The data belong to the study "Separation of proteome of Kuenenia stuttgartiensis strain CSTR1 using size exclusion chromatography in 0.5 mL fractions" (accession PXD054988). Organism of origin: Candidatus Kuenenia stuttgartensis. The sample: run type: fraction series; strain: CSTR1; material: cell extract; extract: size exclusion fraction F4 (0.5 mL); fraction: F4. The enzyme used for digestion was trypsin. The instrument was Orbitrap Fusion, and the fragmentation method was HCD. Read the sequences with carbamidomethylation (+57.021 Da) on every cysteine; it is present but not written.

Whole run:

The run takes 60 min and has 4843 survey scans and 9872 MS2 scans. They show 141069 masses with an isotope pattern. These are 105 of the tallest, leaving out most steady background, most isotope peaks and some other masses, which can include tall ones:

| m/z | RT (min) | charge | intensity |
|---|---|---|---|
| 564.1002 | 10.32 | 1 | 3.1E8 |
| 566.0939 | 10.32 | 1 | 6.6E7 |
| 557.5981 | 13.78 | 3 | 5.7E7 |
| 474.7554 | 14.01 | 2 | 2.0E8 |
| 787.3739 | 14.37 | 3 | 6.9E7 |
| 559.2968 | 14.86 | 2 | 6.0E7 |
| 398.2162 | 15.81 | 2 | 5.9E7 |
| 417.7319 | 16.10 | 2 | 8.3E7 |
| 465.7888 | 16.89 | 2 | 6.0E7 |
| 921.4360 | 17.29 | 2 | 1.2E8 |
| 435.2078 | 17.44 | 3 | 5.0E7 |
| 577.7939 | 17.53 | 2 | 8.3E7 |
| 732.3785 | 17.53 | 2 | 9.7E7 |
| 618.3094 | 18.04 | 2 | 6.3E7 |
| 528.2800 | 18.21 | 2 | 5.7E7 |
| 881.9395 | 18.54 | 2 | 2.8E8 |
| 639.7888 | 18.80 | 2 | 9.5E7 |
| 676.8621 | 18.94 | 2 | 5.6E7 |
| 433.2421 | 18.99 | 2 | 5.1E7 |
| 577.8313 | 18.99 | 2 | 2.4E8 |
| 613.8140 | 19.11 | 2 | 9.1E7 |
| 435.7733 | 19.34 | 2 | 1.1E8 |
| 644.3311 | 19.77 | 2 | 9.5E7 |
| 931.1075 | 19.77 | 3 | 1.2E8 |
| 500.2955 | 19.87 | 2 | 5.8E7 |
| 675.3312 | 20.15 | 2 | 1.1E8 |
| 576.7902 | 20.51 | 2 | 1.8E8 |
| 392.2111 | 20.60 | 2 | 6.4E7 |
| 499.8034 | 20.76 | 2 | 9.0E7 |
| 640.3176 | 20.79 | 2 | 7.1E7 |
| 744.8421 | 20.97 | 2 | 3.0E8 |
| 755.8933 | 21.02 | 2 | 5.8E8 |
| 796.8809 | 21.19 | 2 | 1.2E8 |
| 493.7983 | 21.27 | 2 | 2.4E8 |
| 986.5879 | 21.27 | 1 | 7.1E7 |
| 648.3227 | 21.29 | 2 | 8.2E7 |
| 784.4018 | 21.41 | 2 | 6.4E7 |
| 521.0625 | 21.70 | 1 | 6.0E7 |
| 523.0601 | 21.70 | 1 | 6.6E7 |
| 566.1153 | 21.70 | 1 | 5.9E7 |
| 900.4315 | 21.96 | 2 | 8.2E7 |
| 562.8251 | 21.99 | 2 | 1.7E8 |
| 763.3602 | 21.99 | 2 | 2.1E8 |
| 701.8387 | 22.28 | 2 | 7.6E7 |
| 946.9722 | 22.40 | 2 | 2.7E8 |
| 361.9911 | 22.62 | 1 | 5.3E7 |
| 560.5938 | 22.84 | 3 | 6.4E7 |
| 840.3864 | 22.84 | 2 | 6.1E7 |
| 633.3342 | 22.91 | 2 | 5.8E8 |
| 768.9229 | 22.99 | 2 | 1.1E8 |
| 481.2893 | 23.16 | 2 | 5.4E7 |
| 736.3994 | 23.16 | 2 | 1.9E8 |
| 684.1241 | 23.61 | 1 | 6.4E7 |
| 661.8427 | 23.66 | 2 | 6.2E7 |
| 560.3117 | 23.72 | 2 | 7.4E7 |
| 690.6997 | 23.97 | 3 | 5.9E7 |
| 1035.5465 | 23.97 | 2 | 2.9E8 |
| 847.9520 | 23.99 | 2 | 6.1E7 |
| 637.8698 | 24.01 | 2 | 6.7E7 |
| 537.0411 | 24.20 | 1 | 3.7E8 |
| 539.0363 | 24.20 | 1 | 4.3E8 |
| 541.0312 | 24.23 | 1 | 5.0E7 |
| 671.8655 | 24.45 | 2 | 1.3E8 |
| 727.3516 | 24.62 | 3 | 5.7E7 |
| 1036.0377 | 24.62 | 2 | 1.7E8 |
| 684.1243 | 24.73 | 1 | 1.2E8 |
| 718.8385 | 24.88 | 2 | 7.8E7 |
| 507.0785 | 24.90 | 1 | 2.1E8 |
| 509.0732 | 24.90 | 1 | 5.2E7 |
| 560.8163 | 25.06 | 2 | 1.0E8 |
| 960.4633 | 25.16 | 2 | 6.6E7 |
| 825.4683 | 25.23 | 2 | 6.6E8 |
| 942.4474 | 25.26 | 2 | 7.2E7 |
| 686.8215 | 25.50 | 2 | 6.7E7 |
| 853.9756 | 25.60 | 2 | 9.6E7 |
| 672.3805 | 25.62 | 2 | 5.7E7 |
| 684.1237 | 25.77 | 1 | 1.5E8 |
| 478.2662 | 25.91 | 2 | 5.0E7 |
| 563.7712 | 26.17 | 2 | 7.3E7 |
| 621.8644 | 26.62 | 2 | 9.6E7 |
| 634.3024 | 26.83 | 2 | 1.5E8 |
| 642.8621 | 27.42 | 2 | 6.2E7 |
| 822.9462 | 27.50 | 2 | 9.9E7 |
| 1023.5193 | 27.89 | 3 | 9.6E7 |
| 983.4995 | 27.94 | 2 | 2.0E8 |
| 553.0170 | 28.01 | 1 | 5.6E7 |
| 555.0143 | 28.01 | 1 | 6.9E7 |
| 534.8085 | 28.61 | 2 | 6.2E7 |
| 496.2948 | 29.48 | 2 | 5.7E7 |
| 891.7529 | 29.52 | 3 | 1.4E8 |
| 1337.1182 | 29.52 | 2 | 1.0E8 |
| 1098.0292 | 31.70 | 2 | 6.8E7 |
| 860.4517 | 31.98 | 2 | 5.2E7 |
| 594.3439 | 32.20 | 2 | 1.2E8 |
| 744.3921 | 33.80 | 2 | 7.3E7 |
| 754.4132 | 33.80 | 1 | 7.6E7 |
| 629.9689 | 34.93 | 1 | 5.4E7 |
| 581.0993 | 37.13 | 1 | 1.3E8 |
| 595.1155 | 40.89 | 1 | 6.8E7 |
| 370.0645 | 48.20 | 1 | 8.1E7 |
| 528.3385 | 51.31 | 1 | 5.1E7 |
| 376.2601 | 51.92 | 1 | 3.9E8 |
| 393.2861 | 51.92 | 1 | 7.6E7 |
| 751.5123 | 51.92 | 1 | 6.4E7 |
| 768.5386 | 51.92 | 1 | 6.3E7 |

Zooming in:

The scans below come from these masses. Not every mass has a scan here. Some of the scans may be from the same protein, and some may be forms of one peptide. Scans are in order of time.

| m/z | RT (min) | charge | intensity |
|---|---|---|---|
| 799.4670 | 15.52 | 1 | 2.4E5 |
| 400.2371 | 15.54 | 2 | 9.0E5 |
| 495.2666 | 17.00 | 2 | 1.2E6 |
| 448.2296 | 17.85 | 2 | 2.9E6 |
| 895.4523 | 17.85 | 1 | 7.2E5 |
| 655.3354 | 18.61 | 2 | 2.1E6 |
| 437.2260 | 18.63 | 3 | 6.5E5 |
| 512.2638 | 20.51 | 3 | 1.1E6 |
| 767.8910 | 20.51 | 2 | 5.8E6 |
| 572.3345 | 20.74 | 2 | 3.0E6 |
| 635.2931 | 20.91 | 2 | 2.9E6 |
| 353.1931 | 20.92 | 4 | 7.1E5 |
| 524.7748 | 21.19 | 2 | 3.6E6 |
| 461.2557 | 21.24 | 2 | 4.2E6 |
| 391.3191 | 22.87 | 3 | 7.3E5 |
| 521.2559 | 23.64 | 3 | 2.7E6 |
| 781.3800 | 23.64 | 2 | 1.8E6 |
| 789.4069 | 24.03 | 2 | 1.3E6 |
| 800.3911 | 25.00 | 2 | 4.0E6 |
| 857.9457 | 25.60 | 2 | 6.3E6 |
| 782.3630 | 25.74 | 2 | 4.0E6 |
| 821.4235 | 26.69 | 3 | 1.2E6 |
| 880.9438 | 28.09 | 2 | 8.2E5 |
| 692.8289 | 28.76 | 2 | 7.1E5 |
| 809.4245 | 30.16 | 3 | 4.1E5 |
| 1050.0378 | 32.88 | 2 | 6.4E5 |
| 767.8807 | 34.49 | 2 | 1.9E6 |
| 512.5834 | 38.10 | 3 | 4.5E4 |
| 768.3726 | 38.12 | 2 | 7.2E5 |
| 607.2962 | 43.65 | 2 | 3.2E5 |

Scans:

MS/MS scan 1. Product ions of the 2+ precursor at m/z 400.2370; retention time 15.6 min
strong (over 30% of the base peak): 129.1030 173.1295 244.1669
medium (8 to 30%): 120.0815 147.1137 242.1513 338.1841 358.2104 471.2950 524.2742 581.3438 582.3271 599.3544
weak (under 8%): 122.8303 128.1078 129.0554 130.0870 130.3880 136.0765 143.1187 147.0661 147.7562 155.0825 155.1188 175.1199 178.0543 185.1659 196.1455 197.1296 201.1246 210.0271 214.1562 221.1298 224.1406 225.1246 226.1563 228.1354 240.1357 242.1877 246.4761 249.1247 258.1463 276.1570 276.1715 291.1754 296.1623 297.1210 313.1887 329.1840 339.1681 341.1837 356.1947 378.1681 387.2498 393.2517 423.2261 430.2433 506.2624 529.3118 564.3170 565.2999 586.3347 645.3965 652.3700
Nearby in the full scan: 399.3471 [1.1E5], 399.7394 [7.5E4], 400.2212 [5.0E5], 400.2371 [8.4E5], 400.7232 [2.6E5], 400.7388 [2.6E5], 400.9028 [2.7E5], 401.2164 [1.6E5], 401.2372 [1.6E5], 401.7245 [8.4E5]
Peak assignments:
y1	147.11
y2	244.17
y3	358.21
y4	471.30
y5	599.35
b2	201.12
b3	329.18
y1-H2O	129.10
y1-NH3	130.09
y2-H2O	226.16
y3-NH3	341.18
y5-NH3	582.33
a2	173.13
int(IQ-CO)	214.16
int(LN)	228.14
int(IQ)	242.15
int(QLN)	356.19
Ranking:
1) SIQLNPK (confidence 98%)
Source protein: Exported protein (KsCSTR_31420, Q1Q4Y7, Kuenenia stuttgartiensis)

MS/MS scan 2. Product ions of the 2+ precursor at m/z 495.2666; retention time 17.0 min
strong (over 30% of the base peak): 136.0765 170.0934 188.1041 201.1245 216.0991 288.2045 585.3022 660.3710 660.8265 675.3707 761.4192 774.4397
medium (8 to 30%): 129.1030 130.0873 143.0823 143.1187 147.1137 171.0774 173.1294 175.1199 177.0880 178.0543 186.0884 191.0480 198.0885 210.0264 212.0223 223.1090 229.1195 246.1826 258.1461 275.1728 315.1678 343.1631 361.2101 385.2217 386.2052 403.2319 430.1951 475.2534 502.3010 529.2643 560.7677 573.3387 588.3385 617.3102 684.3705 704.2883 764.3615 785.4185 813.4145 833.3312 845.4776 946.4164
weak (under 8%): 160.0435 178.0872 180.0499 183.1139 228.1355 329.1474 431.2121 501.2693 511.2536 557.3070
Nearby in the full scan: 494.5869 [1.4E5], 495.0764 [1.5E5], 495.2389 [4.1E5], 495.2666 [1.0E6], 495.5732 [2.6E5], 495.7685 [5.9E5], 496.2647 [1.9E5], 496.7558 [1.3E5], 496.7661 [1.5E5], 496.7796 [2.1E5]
Peak assignments:
y1	147.11
y2	275.17
y3	403.23
y4	502.30
y5	573.34
y6	660.37
y7	761.42
b2	229.12
y1-H2O	129.10
y1-NH3	130.09
y2-NH3	258.15
y3-H2O	385.22
y3-NH3	386.21
a2	201.12
Ranking:
1) DLTSAVQQK (confidence 99%)
Source protein: Similar to Tpr region of human peroxisomal targeting signal-1 receptor Pex5 (KsCSTR_11710, Q1PYD6, Kuenenia stuttgartiensis)

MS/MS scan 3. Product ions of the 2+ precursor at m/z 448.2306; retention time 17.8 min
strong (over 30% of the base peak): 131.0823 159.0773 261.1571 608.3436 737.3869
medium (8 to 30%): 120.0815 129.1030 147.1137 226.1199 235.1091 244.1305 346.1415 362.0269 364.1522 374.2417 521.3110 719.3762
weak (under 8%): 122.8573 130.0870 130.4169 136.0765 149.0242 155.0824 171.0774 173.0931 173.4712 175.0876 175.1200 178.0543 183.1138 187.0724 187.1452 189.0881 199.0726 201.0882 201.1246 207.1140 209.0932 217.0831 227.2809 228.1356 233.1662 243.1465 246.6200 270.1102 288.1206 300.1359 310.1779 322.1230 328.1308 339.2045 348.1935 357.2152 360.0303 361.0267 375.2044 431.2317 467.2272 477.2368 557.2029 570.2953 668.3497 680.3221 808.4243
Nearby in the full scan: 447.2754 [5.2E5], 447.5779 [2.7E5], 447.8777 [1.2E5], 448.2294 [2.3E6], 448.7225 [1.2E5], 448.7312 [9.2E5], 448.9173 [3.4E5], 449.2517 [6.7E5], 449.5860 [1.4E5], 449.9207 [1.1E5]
Peak assignments:
y1	147.11
y2	261.16
y3	374.24
y4	521.31
y5	608.34
y6	737.39
y7	808.42
b2	159.08
b3	288.12
y1-H2O	129.10
y1-NH3	130.09
y2-H2O	243.15
y2-NH3	244.13
y3-NH3	357.22
y6-H2O	719.38
b3-H2O	270.11
a2	131.08
int(AE-CO)	173.09
int(ES-CO)	189.09
int(ES-H2O)	199.07
int(AE)	201.09
int(SF-CO)	207.11
int(ES)	217.08
int(LN)	228.14
int(SF)	235.11
int(ESF-H2O)	346.14
int(SFL)	348.19
int(ESF)	364.15
int(FLN)	375.20
int(ESFL)	477.24
Imm-F	120.08
Ranking:
1) SAESFLNK (confidence 99%)
Source protein: Similar to Tpr region of human peroxisomal targeting signal-1 receptor Pex5 (KsCSTR_11710, Q1PYD6, Kuenenia stuttgartiensis)

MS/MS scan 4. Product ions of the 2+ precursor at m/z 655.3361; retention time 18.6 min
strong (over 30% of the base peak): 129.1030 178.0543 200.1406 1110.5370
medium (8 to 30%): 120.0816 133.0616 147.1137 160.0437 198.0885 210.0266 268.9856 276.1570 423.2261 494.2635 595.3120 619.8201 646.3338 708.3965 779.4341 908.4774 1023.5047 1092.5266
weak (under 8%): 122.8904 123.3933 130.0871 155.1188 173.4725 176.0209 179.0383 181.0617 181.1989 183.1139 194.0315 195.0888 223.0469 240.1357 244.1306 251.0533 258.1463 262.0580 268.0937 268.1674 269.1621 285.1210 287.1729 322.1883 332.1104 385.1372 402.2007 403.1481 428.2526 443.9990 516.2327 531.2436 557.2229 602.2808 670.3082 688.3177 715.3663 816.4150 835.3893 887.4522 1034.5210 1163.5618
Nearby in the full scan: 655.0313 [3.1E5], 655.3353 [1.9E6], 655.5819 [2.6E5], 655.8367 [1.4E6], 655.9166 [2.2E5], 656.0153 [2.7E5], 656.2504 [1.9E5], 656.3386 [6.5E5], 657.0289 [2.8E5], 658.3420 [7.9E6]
Peak assignments:
y1	147.11
y2	276.16
y3	423.23
y4	494.26
y5	595.31
y6	708.40
y7	779.43
y8	908.48
y9	1023.50
y10	1110.54
y11++	619.82
b2	200.14
b3	287.17
b4	402.20
b5	531.24
b6	602.28
b7	715.37
b8	816.42
b9	887.45
b10	1034.52
b11	1163.56
y1-H2O	129.10
y1-NH3	130.09
y2-H2O	258.15
y10-H2O	1092.53
b2-NH3	183.11
b3-H2O	269.16
precursor-H2O++	646.33
int(SDE)	332.11
int(SDEA)	403.15
Imm-F	120.08
Ranking:
1) AKSDEAITAFEK (confidence 99%)
Source protein: Similar to Tpr region of human peroxisomal targeting signal-1 receptor Pex5 (KsCSTR_11710, Q1PYD6, Kuenenia stuttgartiensis)

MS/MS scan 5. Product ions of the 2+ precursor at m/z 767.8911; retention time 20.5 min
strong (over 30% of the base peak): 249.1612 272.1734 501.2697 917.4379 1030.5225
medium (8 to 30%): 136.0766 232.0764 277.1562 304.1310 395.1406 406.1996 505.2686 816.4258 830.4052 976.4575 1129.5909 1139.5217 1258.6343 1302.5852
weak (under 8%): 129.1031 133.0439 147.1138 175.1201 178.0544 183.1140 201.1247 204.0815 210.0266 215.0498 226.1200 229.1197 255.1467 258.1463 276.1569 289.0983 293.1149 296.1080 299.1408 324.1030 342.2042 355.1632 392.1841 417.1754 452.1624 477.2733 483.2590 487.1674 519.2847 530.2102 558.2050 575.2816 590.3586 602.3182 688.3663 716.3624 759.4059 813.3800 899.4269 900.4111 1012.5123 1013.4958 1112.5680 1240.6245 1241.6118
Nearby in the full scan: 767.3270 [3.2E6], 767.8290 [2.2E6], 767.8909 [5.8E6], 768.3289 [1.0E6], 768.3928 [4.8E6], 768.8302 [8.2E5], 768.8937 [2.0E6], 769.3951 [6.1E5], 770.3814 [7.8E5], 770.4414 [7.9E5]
Peak assignments:
y1	147.11
y2	276.16
y4	501.27
y5	602.32
y6	716.36
y7	830.41
y8	917.44
y9	1030.52
y10	1129.59
y11	1258.63
b2	277.16
b3	406.20
b4	505.27
y1-H2O	129.10
y2-H2O	258.15
y4-H2O	483.26
y7-NH3	813.38
y8-H2O	899.43
y8-NH3	900.41
y9-H2O	1012.51
y9-NH3	1013.50
y10-NH3	1112.57
y11-H2O	1240.62
a2	249.16
a4	477.27
int(LS-H2O)	183.11
int(LS)	201.12
int(PQ)	226.12
int(EV)	229.12
int(YE)	293.11
int(EVL)	342.20
int(PQE)	355.16
int(YEV)	392.18
int(SNNT)	417.18
Imm-Y	136.08
Ranking:
1) LYEVLSNNTPQEK (confidence 99%)
Source protein: Exported protein (KsCSTR_31420, Q1Q4Y7, Kuenenia stuttgartiensis)

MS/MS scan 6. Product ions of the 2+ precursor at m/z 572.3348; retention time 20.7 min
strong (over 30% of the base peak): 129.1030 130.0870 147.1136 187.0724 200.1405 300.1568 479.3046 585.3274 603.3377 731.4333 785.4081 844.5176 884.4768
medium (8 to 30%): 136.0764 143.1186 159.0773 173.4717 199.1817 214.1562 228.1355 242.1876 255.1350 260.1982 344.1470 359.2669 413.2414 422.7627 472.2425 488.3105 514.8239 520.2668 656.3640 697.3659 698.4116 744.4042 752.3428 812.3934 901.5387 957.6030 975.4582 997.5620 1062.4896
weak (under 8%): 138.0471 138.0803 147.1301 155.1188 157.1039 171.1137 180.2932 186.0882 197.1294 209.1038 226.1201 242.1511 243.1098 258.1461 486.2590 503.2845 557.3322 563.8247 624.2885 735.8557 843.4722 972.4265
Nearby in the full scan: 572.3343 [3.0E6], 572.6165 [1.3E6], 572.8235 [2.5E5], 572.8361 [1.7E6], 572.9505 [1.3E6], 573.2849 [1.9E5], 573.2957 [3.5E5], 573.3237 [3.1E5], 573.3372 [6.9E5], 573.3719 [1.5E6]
Peak assignments:
y1	147.11
y2	260.20
y3	359.27
y4	488.31
y5	603.34
y6	731.43
y7	844.52
y7++	422.76
y8	957.60
y8++	479.30
y9++	514.82
b2	187.07
b3	300.16
b4	413.24
b6	656.36
b7	785.41
b8	884.48
b9	997.56
y1-H2O	129.10
y1-NH3	130.09
y2-H2O	242.19
y5-H2O	585.33
a2	159.08
precursor-NH3++	563.82
int(DEV)	344.15
int(KDEV)	472.24
int(LKDE)	486.26
Ranking:
1) DALLKDEVIK (confidence 99%)
Source protein: Putative membrane protein (KsCSTR_19070, Q1Q2F9, Kuenenia stuttgartiensis)

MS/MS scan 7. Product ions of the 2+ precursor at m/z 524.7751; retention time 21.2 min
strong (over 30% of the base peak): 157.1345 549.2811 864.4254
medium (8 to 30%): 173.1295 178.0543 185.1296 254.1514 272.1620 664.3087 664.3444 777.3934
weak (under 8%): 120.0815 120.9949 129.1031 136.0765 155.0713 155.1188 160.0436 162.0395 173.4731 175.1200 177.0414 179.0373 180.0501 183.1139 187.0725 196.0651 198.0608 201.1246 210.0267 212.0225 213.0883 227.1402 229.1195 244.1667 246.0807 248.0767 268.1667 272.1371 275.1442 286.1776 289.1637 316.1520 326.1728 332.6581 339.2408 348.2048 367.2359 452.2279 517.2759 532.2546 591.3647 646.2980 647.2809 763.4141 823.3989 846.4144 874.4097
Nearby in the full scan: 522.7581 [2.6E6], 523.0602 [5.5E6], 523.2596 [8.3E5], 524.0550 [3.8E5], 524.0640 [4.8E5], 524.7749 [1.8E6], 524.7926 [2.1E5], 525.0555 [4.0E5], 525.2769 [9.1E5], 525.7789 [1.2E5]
Peak assignments:
y1	175.12
y2	289.16
y3	452.23
y4	549.28
y4++	275.14
y5	664.31
y5++	332.66
y6	777.39
y7	864.43
b2	185.13
b3	272.16
y2-NH3	272.14
y4-NH3	532.25
y5-H2O	646.30
y5-NH3	647.28
y7-H2O	846.41
b3-H2O	254.15
b4-H2O	367.24
a2	157.13
a3	244.17
int(LS-CO)	173.13
int(LS-H2O)	183.11
int(LS)	201.12
int(DP)	213.09
int(ID)	229.12
int(SID)	316.15
int(IDP)	326.17
Imm-Y	136.08
Ranking:
1) ALSIDPYNR (confidence 99%)
Source protein: Exported protein (KsCSTR_31420, Q1Q4Y7, Kuenenia stuttgartiensis)

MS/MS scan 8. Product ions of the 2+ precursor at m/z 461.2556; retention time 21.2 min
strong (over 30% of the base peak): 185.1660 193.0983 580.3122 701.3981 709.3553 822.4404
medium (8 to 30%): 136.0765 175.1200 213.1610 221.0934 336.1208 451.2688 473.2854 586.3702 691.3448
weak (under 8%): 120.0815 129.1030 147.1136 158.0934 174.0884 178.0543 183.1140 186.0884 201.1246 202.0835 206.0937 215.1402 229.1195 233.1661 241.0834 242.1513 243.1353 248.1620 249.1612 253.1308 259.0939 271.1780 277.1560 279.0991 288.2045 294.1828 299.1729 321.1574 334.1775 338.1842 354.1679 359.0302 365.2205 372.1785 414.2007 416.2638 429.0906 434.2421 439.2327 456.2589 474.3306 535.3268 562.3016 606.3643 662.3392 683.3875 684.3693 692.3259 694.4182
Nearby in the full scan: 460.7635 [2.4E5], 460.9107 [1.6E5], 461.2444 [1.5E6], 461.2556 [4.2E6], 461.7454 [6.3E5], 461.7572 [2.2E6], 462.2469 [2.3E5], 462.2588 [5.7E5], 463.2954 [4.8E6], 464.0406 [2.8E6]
Peak assignments:
y1	175.12
y2	338.18
y3	451.27
y4	580.31
y5	709.36
y6	822.44
b2	213.16
y1-NH3	158.09
y2-NH3	321.16
y3-NH3	434.24
y4-H2O	562.30
y5-H2O	691.34
y5-NH3	692.33
a2	185.17
int(LE-CO)	215.14
int(EE-H2O)	241.08
int(LE)	243.14
int(LY-CO)	249.16
int(EE)	259.09
int(LY)	277.16
int(LEE-H2O)	354.17
int(LEE)	372.18
Imm-Y	136.08
Ranking:
1) VLEELYR (confidence 99%)
Source protein: Similar to Tpr region of human peroxisomal targeting signal-1 receptor Pex5 (KsCSTR_11710, Q1PYD6, Kuenenia stuttgartiensis)
Likely co-fragmented peptide: GYDLGQLR, 2+, precursor 461.24. Ions: b2 221.09, y2 288.20, b3 336.12, y3 416.26, y4 473.29, y5 586.37, y6 701.40

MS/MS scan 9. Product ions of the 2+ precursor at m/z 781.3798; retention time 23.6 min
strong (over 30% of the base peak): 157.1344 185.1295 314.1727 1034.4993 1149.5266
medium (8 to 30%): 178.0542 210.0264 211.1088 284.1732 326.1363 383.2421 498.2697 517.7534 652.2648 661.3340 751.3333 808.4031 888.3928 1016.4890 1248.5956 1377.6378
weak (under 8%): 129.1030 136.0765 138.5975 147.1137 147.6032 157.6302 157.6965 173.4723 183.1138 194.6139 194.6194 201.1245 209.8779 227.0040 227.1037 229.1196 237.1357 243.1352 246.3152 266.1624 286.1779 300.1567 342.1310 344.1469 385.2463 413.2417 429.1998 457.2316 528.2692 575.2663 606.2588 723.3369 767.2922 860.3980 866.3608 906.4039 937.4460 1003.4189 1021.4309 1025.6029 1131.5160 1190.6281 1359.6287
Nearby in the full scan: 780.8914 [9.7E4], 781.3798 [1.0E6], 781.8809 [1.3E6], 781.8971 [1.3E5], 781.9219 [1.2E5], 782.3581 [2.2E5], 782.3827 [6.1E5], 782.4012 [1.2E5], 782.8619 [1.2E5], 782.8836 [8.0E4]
Peak assignments:
y1	147.11
y2	284.17
y3	383.24
y4	498.27
y5	661.33
y6	808.40
y7	937.45
y8	1034.50
y8++	517.75
y9	1149.53
y9++	575.27
y10	1248.60
y11	1377.64
b2	185.13
b3	314.17
b4	413.24
b5	528.27
y1-H2O	129.10
y2-H2O	266.16
y8-H2O	1016.49
y9-H2O	1131.52
y11-H2O	1359.63
a2	157.13
a3	286.18
a4	385.25
int(EV-CO)	201.12
int(EV-H2O)	211.11
int(PE)	227.10
int(EV)	229.12
int(VH)	237.14
int(LE)	243.14
int(EVD-H2O)	326.14
int(DPE)	342.13
int(EVD)	344.15
int(LEVD)	457.23
int(PEFYD)	652.26
int(PEFYDV)	751.33
Imm-Y	136.08
Ranking:
1) ALEVDPEFYDVHK (confidence 99%)
Source protein: Similar to Tpr region of human peroxisomal targeting signal-1 receptor Pex5 (KsCSTR_11710, Q1PYD6, Kuenenia stuttgartiensis)

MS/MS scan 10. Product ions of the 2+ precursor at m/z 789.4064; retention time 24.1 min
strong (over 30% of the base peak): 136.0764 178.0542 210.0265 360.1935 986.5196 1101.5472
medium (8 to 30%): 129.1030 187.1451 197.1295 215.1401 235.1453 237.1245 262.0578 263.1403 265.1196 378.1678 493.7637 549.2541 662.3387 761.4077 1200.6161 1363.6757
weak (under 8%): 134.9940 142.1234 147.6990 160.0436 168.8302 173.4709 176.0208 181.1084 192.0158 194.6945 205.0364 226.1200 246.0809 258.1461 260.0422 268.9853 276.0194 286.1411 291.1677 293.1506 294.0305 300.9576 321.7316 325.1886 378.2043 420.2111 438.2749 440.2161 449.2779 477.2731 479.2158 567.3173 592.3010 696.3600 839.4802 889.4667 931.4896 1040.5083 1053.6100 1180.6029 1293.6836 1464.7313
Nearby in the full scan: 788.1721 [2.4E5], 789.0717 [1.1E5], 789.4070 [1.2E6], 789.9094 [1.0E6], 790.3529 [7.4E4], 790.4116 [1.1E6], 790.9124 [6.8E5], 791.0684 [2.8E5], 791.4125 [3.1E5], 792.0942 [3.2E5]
Peak assignments:
y3	291.17
y4	420.21
y5	549.25
y6	662.34
y7	761.41
y8	889.47
y9	986.52
y9++	493.76
y10	1101.55
y11	1200.62
y12	1363.68
y13	1464.73
b2	215.14
b3	378.20
b4	477.27
b5	592.30
y1-H2O	129.10
b2-H2O	197.13
b3-H2O	360.19
a2	187.15
a4	449.28
int(PQ)	226.12
int(YV-CO)	235.15
int(TY-CO)	237.12
int(YV)	263.14
int(TY)	265.12
int(PQV)	325.19
int(YVD)	378.17
int(PQVI)	438.27
int(VDPQ)	440.22
int(TYVD)	479.22
int(PQVIE)	567.32
int(PQVIEE)	696.36
Imm-Y	136.08
Ranking:
1) ITYVDPQVIEESGK (confidence 99%)
Source protein: Cytochrome c-type biogenesis protein DsbD, protein-disulfide reductase (dsbD, A0A6G7GRW7, Kuenenia stuttgartiensis)

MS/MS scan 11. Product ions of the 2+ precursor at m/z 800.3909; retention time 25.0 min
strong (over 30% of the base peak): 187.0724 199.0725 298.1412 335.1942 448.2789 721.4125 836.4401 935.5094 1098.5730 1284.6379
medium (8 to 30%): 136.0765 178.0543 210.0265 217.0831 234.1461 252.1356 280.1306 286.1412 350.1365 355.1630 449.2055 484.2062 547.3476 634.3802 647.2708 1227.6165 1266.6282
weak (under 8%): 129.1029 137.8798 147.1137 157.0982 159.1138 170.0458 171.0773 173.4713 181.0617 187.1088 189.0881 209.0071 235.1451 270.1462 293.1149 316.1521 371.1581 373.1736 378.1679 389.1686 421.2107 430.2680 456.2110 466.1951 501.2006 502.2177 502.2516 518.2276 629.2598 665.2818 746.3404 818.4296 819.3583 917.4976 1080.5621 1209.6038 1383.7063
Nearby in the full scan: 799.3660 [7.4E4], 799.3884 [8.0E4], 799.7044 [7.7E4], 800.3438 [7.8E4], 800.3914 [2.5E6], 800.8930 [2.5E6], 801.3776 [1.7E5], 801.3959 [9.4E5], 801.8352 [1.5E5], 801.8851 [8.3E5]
Peak assignments:
y1	147.11
y2	234.15
y3	335.19
y4	448.28
y5	547.35
y6	634.38
y7	721.41
y8	836.44
y9	935.51
y10	1098.57
y11	1227.62
y12	1284.64
y13	1383.71
b2	217.08
b3	316.15
b4	373.17
b5	502.22
b6	665.28
y1-H2O	129.10
y4-H2O	430.27
y8-H2O	818.43
y9-H2O	917.50
y10-H2O	1080.56
y11-H2O	1209.60
y12-H2O	1266.63
b2-H2O	199.07
b3-H2O	298.14
b4-H2O	355.16
b5-H2O	484.21
b6-H2O	647.27
b7-H2O	746.34
a2	189.09
int(VG)	157.10
int(SV-CO)	159.11
int(GE)	187.07
int(SV)	187.11
int(VGE)	286.14
int(EY)	293.11
int(GEY)	350.14
int(YVD)	378.17
int(VDSS)	389.17
int(VGEY)	449.21
Imm-Y	136.08
Ranking:
1) ESVGEYVDSSVLTSK (confidence 99%)
Source protein: BON domain-containing protein (KsCSTR_11940, Q1PYB8, Kuenenia stuttgartiensis)

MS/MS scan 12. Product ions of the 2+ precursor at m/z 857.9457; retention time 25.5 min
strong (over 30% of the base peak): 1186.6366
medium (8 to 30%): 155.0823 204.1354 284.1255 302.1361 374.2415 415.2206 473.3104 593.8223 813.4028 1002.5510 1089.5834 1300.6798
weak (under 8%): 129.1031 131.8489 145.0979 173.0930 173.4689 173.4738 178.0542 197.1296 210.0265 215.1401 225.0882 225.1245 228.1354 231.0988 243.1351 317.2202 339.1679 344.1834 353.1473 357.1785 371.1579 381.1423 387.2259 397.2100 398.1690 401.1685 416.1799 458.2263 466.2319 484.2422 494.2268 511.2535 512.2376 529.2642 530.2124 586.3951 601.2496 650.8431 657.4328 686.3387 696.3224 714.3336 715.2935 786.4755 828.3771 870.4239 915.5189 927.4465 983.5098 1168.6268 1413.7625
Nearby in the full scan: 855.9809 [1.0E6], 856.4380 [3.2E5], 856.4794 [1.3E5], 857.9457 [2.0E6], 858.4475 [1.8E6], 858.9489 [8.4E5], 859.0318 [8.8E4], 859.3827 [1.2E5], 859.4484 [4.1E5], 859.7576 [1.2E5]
Peak assignments:
y2	204.14
y3	317.22
y4	374.24
y5	473.31
y6	586.40
y7	657.43
y8	786.48
y9	915.52
y10	1002.55
y11	1089.58
y12	1186.64
y12++	593.82
y13	1300.68
y13++	650.84
y14	1413.76
b2	173.09
b3	302.14
b4	415.22
b5	529.26
y1-H2O	129.10
y12-H2O	1168.63
b2-H2O	155.08
b3-H2O	284.13
b4-H2O	397.21
b5-H2O	511.25
b5-NH3	512.24
b7-NH3	696.32
a2	145.10
a4	387.23
int(EL-CO)	215.14
int(EL-H2O)	225.12
int(LN)	228.14
int(TE)	231.10
int(EL)	243.14
int(ELN-H2O)	339.17
int(TEL)	344.18
int(ELN)	357.18
int(PSSE)	401.17
int(TELN)	458.23
int(PSSEE)	530.21
int(PSSEEA)	601.25
Ranking:
1) ATELNPSSEEALVGLGK (confidence 99%)
Source protein: Similar to Tpr region of human peroxisomal targeting signal-1 receptor Pex5 (KsCSTR_11710, Q1PYD6, Kuenenia stuttgartiensis)

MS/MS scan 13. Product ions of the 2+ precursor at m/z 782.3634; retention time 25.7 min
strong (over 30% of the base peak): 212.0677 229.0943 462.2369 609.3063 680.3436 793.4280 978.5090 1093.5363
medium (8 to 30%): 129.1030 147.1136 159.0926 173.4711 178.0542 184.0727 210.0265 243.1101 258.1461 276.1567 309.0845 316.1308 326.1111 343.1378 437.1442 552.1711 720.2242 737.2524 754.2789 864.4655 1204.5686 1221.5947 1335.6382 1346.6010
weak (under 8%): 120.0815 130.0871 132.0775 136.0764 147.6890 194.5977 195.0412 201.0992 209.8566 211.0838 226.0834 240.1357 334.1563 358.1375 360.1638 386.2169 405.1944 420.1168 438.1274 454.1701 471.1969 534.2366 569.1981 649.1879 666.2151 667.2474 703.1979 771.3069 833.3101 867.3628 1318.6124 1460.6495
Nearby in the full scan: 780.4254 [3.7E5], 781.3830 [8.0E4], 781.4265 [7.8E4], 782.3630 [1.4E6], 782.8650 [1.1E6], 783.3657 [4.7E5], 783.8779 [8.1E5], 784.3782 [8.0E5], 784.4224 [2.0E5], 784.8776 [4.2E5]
Peak assignments:
y1	147.11
y2	276.16
y3	462.24
y4	609.31
y5	680.34
y6	793.43
y7	864.47
y8	978.51
y9	1093.54
y10	1221.59
y11	1335.64
b2	229.09
b3	343.14
b4	471.20
b7	771.31
y1-H2O	129.10
y1-NH3	130.09
y2-H2O	258.15
y10-NH3	1204.57
y11-NH3	1318.61
b2-H2O	211.08
b2-NH3	212.07
b3-NH3	326.11
b4-NH3	454.17
b5-NH3	569.20
b7-NH3	754.28
b8-NH3	867.36
a2	201.10
int(NQ)	243.11
int(WE)	316.13
int(FW)	334.16
int(NQD)	358.14
int(AFW)	405.19
int(AFWE)	534.24
Imm-F	120.08
Imm-W	159.09
Ranking:
1) NNNQDNAIAFWEK (confidence 99%)
Source protein: Exported protein (KsCSTR_31420, Q1Q4Y7, Kuenenia stuttgartiensis)

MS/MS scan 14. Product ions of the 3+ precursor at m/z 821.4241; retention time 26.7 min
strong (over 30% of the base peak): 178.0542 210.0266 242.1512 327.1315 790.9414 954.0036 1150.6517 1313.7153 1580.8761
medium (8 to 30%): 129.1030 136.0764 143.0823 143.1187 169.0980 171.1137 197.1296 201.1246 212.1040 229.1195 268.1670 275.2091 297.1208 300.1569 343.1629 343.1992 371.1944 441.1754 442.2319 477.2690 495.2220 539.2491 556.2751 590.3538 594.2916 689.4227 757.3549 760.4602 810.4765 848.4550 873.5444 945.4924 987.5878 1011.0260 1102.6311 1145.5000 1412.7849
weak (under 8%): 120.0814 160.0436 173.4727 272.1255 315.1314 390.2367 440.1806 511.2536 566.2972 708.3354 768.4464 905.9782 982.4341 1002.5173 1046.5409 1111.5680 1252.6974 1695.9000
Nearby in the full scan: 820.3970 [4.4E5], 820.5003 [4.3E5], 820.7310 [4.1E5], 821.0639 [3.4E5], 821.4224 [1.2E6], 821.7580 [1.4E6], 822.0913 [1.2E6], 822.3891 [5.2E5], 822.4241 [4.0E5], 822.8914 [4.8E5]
Peak assignments:
y2	275.21
y3	390.24
y4	477.27
y5	590.35
y6	689.42
y7	760.46
y8	873.54
y9	987.59
y10	1150.65
y11	1313.72
y12	1412.78
y14	1580.88
y14++	790.94
y15	1695.90
y15++	848.46
y17++	954.00
y18++	1011.03
y19++	1046.54
b2	143.08
b3	242.15
b4	371.19
b5	442.23
b6	556.28
y1-H2O	129.10
y17-NH3++	945.49
y18-NH3++	1002.52
b6-NH3	539.25
a4	343.20
int(AV-CO)	143.12
int(PA)	169.10
int(AV)	171.11
int(LS)	201.12
int(NP)	212.10
int(VE)	229.12
int(PAV)	268.17
int(EAN-H2O)	297.12
int(AVE)	300.16
int(EAN)	315.13
int(PND)	327.13
int(YYN)	441.18
int(PNDPA)	495.22
int(PAVYY)	594.29
int(PAVYYN)	708.34
Imm-Y	136.08
Ranking:
1) AAVEANPNDPAVYYNLAVLSDKK (confidence 99%)
Source protein: Similar to Tpr region of human peroxisomal targeting signal-1 receptor Pex5 (KsCSTR_11710, Q1PYD6, Kuenenia stuttgartiensis)

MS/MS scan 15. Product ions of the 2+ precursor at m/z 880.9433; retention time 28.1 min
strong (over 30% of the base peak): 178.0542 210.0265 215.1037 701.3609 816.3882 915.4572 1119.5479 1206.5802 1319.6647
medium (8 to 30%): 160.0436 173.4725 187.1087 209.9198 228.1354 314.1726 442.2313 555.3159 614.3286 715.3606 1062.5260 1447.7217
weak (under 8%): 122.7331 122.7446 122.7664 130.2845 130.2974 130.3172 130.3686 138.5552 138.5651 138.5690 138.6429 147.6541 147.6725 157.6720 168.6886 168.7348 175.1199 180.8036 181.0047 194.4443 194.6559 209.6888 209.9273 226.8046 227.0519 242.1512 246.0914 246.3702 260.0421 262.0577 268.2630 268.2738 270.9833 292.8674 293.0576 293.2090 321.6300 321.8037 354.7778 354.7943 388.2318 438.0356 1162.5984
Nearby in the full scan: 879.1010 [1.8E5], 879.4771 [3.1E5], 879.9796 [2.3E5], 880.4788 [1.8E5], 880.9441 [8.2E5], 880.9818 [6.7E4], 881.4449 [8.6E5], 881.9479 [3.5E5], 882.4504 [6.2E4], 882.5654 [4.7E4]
Peak assignments:
y1	175.12
y4	388.23
y6	614.33
y7	701.36
y8	816.39
y9	915.46
y10	1062.53
y11	1119.55
y12	1206.58
y13	1319.66
y14	1447.72
b2	215.10
b3	314.17
b4	442.23
b5	555.32
y14-H2O++	715.36
a2	187.11
int(VQ)	228.14
int(QL)	242.15
Ranking:
1) DVVQLSGFVDSPEAAAR (confidence 99%)
Source protein: BON domain-containing protein (KsCSTR_11940, Q1PYB8, Kuenenia stuttgartiensis)

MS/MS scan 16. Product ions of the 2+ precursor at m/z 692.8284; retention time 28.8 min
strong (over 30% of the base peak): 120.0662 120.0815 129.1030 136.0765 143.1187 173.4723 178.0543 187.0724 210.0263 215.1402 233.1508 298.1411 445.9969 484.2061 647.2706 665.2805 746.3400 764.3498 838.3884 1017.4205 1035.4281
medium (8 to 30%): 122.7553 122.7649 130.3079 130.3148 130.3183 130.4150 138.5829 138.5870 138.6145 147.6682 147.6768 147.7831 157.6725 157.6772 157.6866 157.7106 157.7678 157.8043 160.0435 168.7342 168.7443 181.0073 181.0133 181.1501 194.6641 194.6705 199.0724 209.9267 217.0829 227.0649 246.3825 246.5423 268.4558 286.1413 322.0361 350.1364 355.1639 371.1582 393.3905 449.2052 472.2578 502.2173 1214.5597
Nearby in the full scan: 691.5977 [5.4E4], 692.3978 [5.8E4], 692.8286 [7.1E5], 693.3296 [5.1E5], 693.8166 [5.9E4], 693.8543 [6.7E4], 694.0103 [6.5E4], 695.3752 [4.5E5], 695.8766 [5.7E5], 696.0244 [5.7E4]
Against scan 11, this peptide measures about 215.12 Da lighter. Recurring here: scan 11's b2, b5 and b6. Moved by the same mass: that scan's y3 to 120.07 (y1 here), y4 to 233.15 (y2 here).
Peak assignments:
y1	120.07
y2	233.15
b2	217.08
b5	502.22
b6	665.28
b7	764.35
y2-H2O	215.14
b2-H2O	199.07
b3-H2O	298.14
b4-H2O	355.16
b5-H2O	484.21
b6-H2O	647.27
b7-H2O	746.34
b10-H2O	1035.43
int(VGE)	286.14
int(GEY)	350.14
int(VGEY)	449.21
Imm-Y	136.08
Ranking:
1) ESVGEYVDSSVLT (confidence 99%)
Source protein: BON domain-containing protein (KsCSTR_11940, Q1PYB8, Kuenenia stuttgartiensis)

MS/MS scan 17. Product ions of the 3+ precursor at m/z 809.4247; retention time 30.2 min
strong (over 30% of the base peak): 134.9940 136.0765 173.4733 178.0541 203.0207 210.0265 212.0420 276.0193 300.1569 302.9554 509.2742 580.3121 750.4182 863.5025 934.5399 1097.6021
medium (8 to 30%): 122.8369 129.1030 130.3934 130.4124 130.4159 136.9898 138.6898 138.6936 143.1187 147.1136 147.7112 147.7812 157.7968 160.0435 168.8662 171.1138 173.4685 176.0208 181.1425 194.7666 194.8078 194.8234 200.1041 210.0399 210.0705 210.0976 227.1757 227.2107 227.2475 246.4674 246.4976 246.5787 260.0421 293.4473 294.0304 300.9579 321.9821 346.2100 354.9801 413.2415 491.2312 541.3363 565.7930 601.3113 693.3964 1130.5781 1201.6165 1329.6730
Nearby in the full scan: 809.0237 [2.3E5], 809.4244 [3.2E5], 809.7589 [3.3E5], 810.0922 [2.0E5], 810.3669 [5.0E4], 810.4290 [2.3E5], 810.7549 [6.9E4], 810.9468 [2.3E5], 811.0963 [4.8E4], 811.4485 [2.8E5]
Peak assignments:
y1	147.11
y3	346.21
y4	509.27
y5	580.31
y6	693.40
y7	750.42
y8	863.50
y9	934.54
y10	1097.60
b2	171.11
b3	300.16
b4	413.24
b5	541.34
b10	1130.58
b10++	565.79
b11	1201.62
b11++	601.31
b12	1329.67
y1-H2O	129.10
a2	143.12
Imm-Y	136.08
Ranking:
1) AVELKPDFTEAQYALGIAYAQK (confidence 99%)
Source protein: Exported protein (KsCSTR_31420, Q1Q4Y7, Kuenenia stuttgartiensis)

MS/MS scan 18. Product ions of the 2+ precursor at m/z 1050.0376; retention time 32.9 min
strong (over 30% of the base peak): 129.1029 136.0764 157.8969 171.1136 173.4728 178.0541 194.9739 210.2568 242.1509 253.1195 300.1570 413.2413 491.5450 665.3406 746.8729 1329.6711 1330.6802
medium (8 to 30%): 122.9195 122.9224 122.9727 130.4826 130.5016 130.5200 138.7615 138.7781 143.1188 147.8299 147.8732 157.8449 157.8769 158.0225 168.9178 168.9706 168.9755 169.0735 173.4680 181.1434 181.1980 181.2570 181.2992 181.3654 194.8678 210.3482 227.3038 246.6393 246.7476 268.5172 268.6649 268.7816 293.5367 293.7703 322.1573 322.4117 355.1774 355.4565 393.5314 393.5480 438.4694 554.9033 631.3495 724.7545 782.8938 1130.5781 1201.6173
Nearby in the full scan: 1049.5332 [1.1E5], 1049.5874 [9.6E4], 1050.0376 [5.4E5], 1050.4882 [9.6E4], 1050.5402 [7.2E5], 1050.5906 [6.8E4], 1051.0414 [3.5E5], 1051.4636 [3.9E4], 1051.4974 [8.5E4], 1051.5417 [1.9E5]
Compared with scan 17, the neutral mass is about 327.19 Da lighter. Recurring here: scan 17's b2, b3, b4, b10, b11 and b12. Shifted by that mass: that scan's y5 to 253.12 (y2 here).
Peak assignments:
y2	253.12
b2	171.11
b3	300.16
b4	413.24
b10	1130.58
b11	1201.62
b12	1329.67
b12++	665.34
b13++	746.87
a2	143.12
int(ALG)	242.15
Imm-Y	136.08
b12 M+1	1330.68
Ranking:
1) AVELKPDFTEAQYALGIAY (confidence 90%)
Source protein: Exported protein (KsCSTR_31420, Q1Q4Y7, Kuenenia stuttgartiensis)

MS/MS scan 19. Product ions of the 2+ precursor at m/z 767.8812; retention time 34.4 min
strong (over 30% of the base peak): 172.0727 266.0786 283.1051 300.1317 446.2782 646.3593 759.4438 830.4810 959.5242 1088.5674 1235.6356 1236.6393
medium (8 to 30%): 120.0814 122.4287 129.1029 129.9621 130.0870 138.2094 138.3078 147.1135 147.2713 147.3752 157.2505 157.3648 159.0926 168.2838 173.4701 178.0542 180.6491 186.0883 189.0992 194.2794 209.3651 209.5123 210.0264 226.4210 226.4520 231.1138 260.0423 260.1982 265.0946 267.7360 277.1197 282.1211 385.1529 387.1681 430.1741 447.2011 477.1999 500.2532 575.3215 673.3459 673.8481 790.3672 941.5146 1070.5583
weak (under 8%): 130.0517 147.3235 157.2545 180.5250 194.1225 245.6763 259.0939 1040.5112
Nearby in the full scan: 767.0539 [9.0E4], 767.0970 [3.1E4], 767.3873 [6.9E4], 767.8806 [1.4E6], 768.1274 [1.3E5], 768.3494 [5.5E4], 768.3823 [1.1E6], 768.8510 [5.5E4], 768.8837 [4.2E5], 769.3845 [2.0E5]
Peak assignments:
y1	147.11
y2	260.20
y3	446.28
y4	575.32
y5	646.36
y6	759.44
y7	830.48
y8	959.52
y9	1088.57
y10	1235.64
b2	172.07
b3	300.13
b4	447.20
y1-H2O	129.10
y1-NH3	130.09
y8-H2O	941.51
y9-H2O	1070.56
y11-H2O++	673.35
b3-H2O	282.12
b3-NH3	283.11
b4-NH3	430.17
int(GQ)	186.09
int(EE)	259.09
int(FE)	277.12
int(AEW)	387.17
int(FEEA)	477.20
int(IAEW)	500.25
Imm-F	120.08
Imm-W	159.09
y11-H2O++ M+1	673.85
y10 M+1	1236.64
Ranking:
1) NGQFEEAIAEWLK (confidence 99%)
Source protein: Similar to Tpr region of human peroxisomal targeting signal-1 receptor Pex5 (KsCSTR_11710, Q1PYD6, Kuenenia stuttgartiensis)

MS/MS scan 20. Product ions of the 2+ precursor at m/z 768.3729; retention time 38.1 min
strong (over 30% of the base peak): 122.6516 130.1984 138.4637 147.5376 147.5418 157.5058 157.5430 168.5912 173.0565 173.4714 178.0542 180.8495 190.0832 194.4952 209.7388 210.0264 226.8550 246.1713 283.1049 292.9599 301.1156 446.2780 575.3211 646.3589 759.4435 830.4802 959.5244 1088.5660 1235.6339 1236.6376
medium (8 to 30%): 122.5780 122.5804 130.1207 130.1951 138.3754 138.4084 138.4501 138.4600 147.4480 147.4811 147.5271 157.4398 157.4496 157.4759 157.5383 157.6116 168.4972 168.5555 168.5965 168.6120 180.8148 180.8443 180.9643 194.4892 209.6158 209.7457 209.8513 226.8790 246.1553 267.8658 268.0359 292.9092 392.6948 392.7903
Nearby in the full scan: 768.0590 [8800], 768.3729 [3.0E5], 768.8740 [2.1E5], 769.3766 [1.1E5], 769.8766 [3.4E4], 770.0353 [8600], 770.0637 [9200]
Relative to scan 19, the neutral mass is about 0.98 Da heavier. Recurring here: scan 19's y3, y4, y5, y6, y7, y8, y9 and y10. Moved by the same mass: scan 19's b2 to 173.06, b3 to 301.12.
Peak assignments:
y3	446.28
y4	575.32
y5	646.36
y6	759.44
y7	830.48
y8	959.52
y9	1088.57
y10	1235.63
b2	173.06
b3	301.12
b3-H2O	283.10
y10 M+1	1236.64
Ranking:
1) N(deam)GQFEEAIAEWLK (confidence 98%)
Source protein: Similar to Tpr region of human peroxisomal targeting signal-1 receptor Pex5 (KsCSTR_11710, Q1PYD6, Kuenenia stuttgartiensis)

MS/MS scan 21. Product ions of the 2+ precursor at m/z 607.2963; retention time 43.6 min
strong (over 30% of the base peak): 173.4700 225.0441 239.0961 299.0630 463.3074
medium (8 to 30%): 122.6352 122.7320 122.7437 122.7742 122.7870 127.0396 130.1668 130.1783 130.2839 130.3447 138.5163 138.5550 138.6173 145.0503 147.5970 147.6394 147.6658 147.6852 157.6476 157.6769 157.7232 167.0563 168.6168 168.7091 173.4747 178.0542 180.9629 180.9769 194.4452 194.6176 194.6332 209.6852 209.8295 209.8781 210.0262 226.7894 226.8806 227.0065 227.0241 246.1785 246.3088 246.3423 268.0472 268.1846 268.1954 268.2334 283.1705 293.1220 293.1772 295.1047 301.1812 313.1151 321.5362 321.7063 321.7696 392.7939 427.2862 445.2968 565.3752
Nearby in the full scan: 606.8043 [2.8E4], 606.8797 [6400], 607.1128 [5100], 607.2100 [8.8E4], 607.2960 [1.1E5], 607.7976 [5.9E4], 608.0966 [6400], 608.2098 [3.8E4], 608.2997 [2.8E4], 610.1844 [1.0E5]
Peak assignments: nothing assigned
Ranking: unidentified

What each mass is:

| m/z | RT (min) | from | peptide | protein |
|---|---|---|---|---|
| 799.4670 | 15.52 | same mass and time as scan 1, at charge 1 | SIQLNPK | Exported protein (Q1Q4Y7) |
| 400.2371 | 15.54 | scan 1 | SIQLNPK | Exported protein (Q1Q4Y7) |
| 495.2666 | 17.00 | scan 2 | DLTSAVQQK | Similar to Tpr region of human peroxisomal targeting signal-1 receptor Pex5 (Q1PYD6) |
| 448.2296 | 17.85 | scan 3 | SAESFLNK | Similar to Tpr region of human peroxisomal targeting signal-1 receptor Pex5 (Q1PYD6) |
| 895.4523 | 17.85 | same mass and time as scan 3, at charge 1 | SAESFLNK | Similar to Tpr region of human peroxisomal targeting signal-1 receptor Pex5 (Q1PYD6) |
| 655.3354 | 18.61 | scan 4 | AKSDEAITAFEK | Similar to Tpr region of human peroxisomal targeting signal-1 receptor Pex5 (Q1PYD6) |
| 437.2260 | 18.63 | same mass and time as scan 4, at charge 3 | AKSDEAITAFEK | Similar to Tpr region of human peroxisomal targeting signal-1 receptor Pex5 (Q1PYD6) |
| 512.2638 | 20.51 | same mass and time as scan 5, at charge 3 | LYEVLSNNTPQEK | Exported protein (Q1Q4Y7) |
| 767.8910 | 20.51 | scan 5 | LYEVLSNNTPQEK | Exported protein (Q1Q4Y7) |
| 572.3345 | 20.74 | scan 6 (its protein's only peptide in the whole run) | DALLKDEVIK | Putative membrane protein (Q1Q2F9) (rests on one peptide) |
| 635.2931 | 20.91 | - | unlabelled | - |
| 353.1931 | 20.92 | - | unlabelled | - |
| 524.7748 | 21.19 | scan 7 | ALSIDPYNR | Exported protein (Q1Q4Y7) |
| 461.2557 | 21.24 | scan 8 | VLEELYR | Similar to Tpr region of human peroxisomal targeting signal-1 receptor Pex5 (Q1PYD6) |
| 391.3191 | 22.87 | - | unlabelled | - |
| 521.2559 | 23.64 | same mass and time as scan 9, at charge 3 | ALEVDPEFYDVHK | Similar to Tpr region of human peroxisomal targeting signal-1 receptor Pex5 (Q1PYD6) |
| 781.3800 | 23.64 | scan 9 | ALEVDPEFYDVHK | Similar to Tpr region of human peroxisomal targeting signal-1 receptor Pex5 (Q1PYD6) |
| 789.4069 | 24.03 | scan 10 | ITYVDPQVIEESGK | dsbD |
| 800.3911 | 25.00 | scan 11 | ESVGEYVDSSVLTSK | BON domain-containing protein (Q1PYB8) |
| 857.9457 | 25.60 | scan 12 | ATELNPSSEEALVGLGK | Similar to Tpr region of human peroxisomal targeting signal-1 receptor Pex5 (Q1PYD6) |
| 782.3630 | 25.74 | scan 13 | NNNQDNAIAFWEK | Exported protein (Q1Q4Y7) |
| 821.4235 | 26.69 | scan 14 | AAVEANPNDPAVYYNLAVLSDKK | Similar to Tpr region of human peroxisomal targeting signal-1 receptor Pex5 (Q1PYD6) |
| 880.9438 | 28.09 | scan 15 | DVVQLSGFVDSPEAAAR | BON domain-containing protein (Q1PYB8) |
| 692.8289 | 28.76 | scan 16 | ESVGEYVDSSVLT | BON domain-containing protein (Q1PYB8) |
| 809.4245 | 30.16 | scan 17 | AVELKPDFTEAQYALGIAYAQK | Exported protein (Q1Q4Y7) |
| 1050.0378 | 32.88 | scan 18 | AVELKPDFTEAQYALGIAY | Exported protein (Q1Q4Y7) |
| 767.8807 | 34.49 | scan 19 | NGQFEEAIAEWLK | Similar to Tpr region of human peroxisomal targeting signal-1 receptor Pex5 (Q1PYD6) |
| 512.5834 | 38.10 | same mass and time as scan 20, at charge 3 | N(deam)GQFEEAIAEWLK | Similar to Tpr region of human peroxisomal targeting signal-1 receptor Pex5 (Q1PYD6) |
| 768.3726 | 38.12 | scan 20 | N(deam)GQFEEAIAEWLK | Similar to Tpr region of human peroxisomal targeting signal-1 receptor Pex5 (Q1PYD6) |
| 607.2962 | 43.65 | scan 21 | unlabelled | - |

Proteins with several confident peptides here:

- Scans 1, 5, 7, 13, 17 and 18: 6 peptides of Exported protein (KsCSTR_31420, Q1Q4Y7, Kuenenia stuttgartiensis). These scans cover residues 55-63, 110-144, 191-197 and 224-236 of its 236 residues.
- Scans 2, 3, 4, 8, 9, 12, 14, 19 and 20: 8 peptides of Similar to Tpr region of human peroxisomal targeting signal-1 receptor Pex5 (KsCSTR_11710, Q1PYD6, Kuenenia stuttgartiensis). These scans cover residues 30-38, 65-87, 100-116, 122-133, 189-201 and 262-289 of its 312 residues.
- Scans 11, 15 and 16: 3 peptides of BON domain-containing protein (KsCSTR_11940, Q1PYB8, Kuenenia stuttgartiensis). These scans cover residues 33-47 and 70-86 of its 107 residues.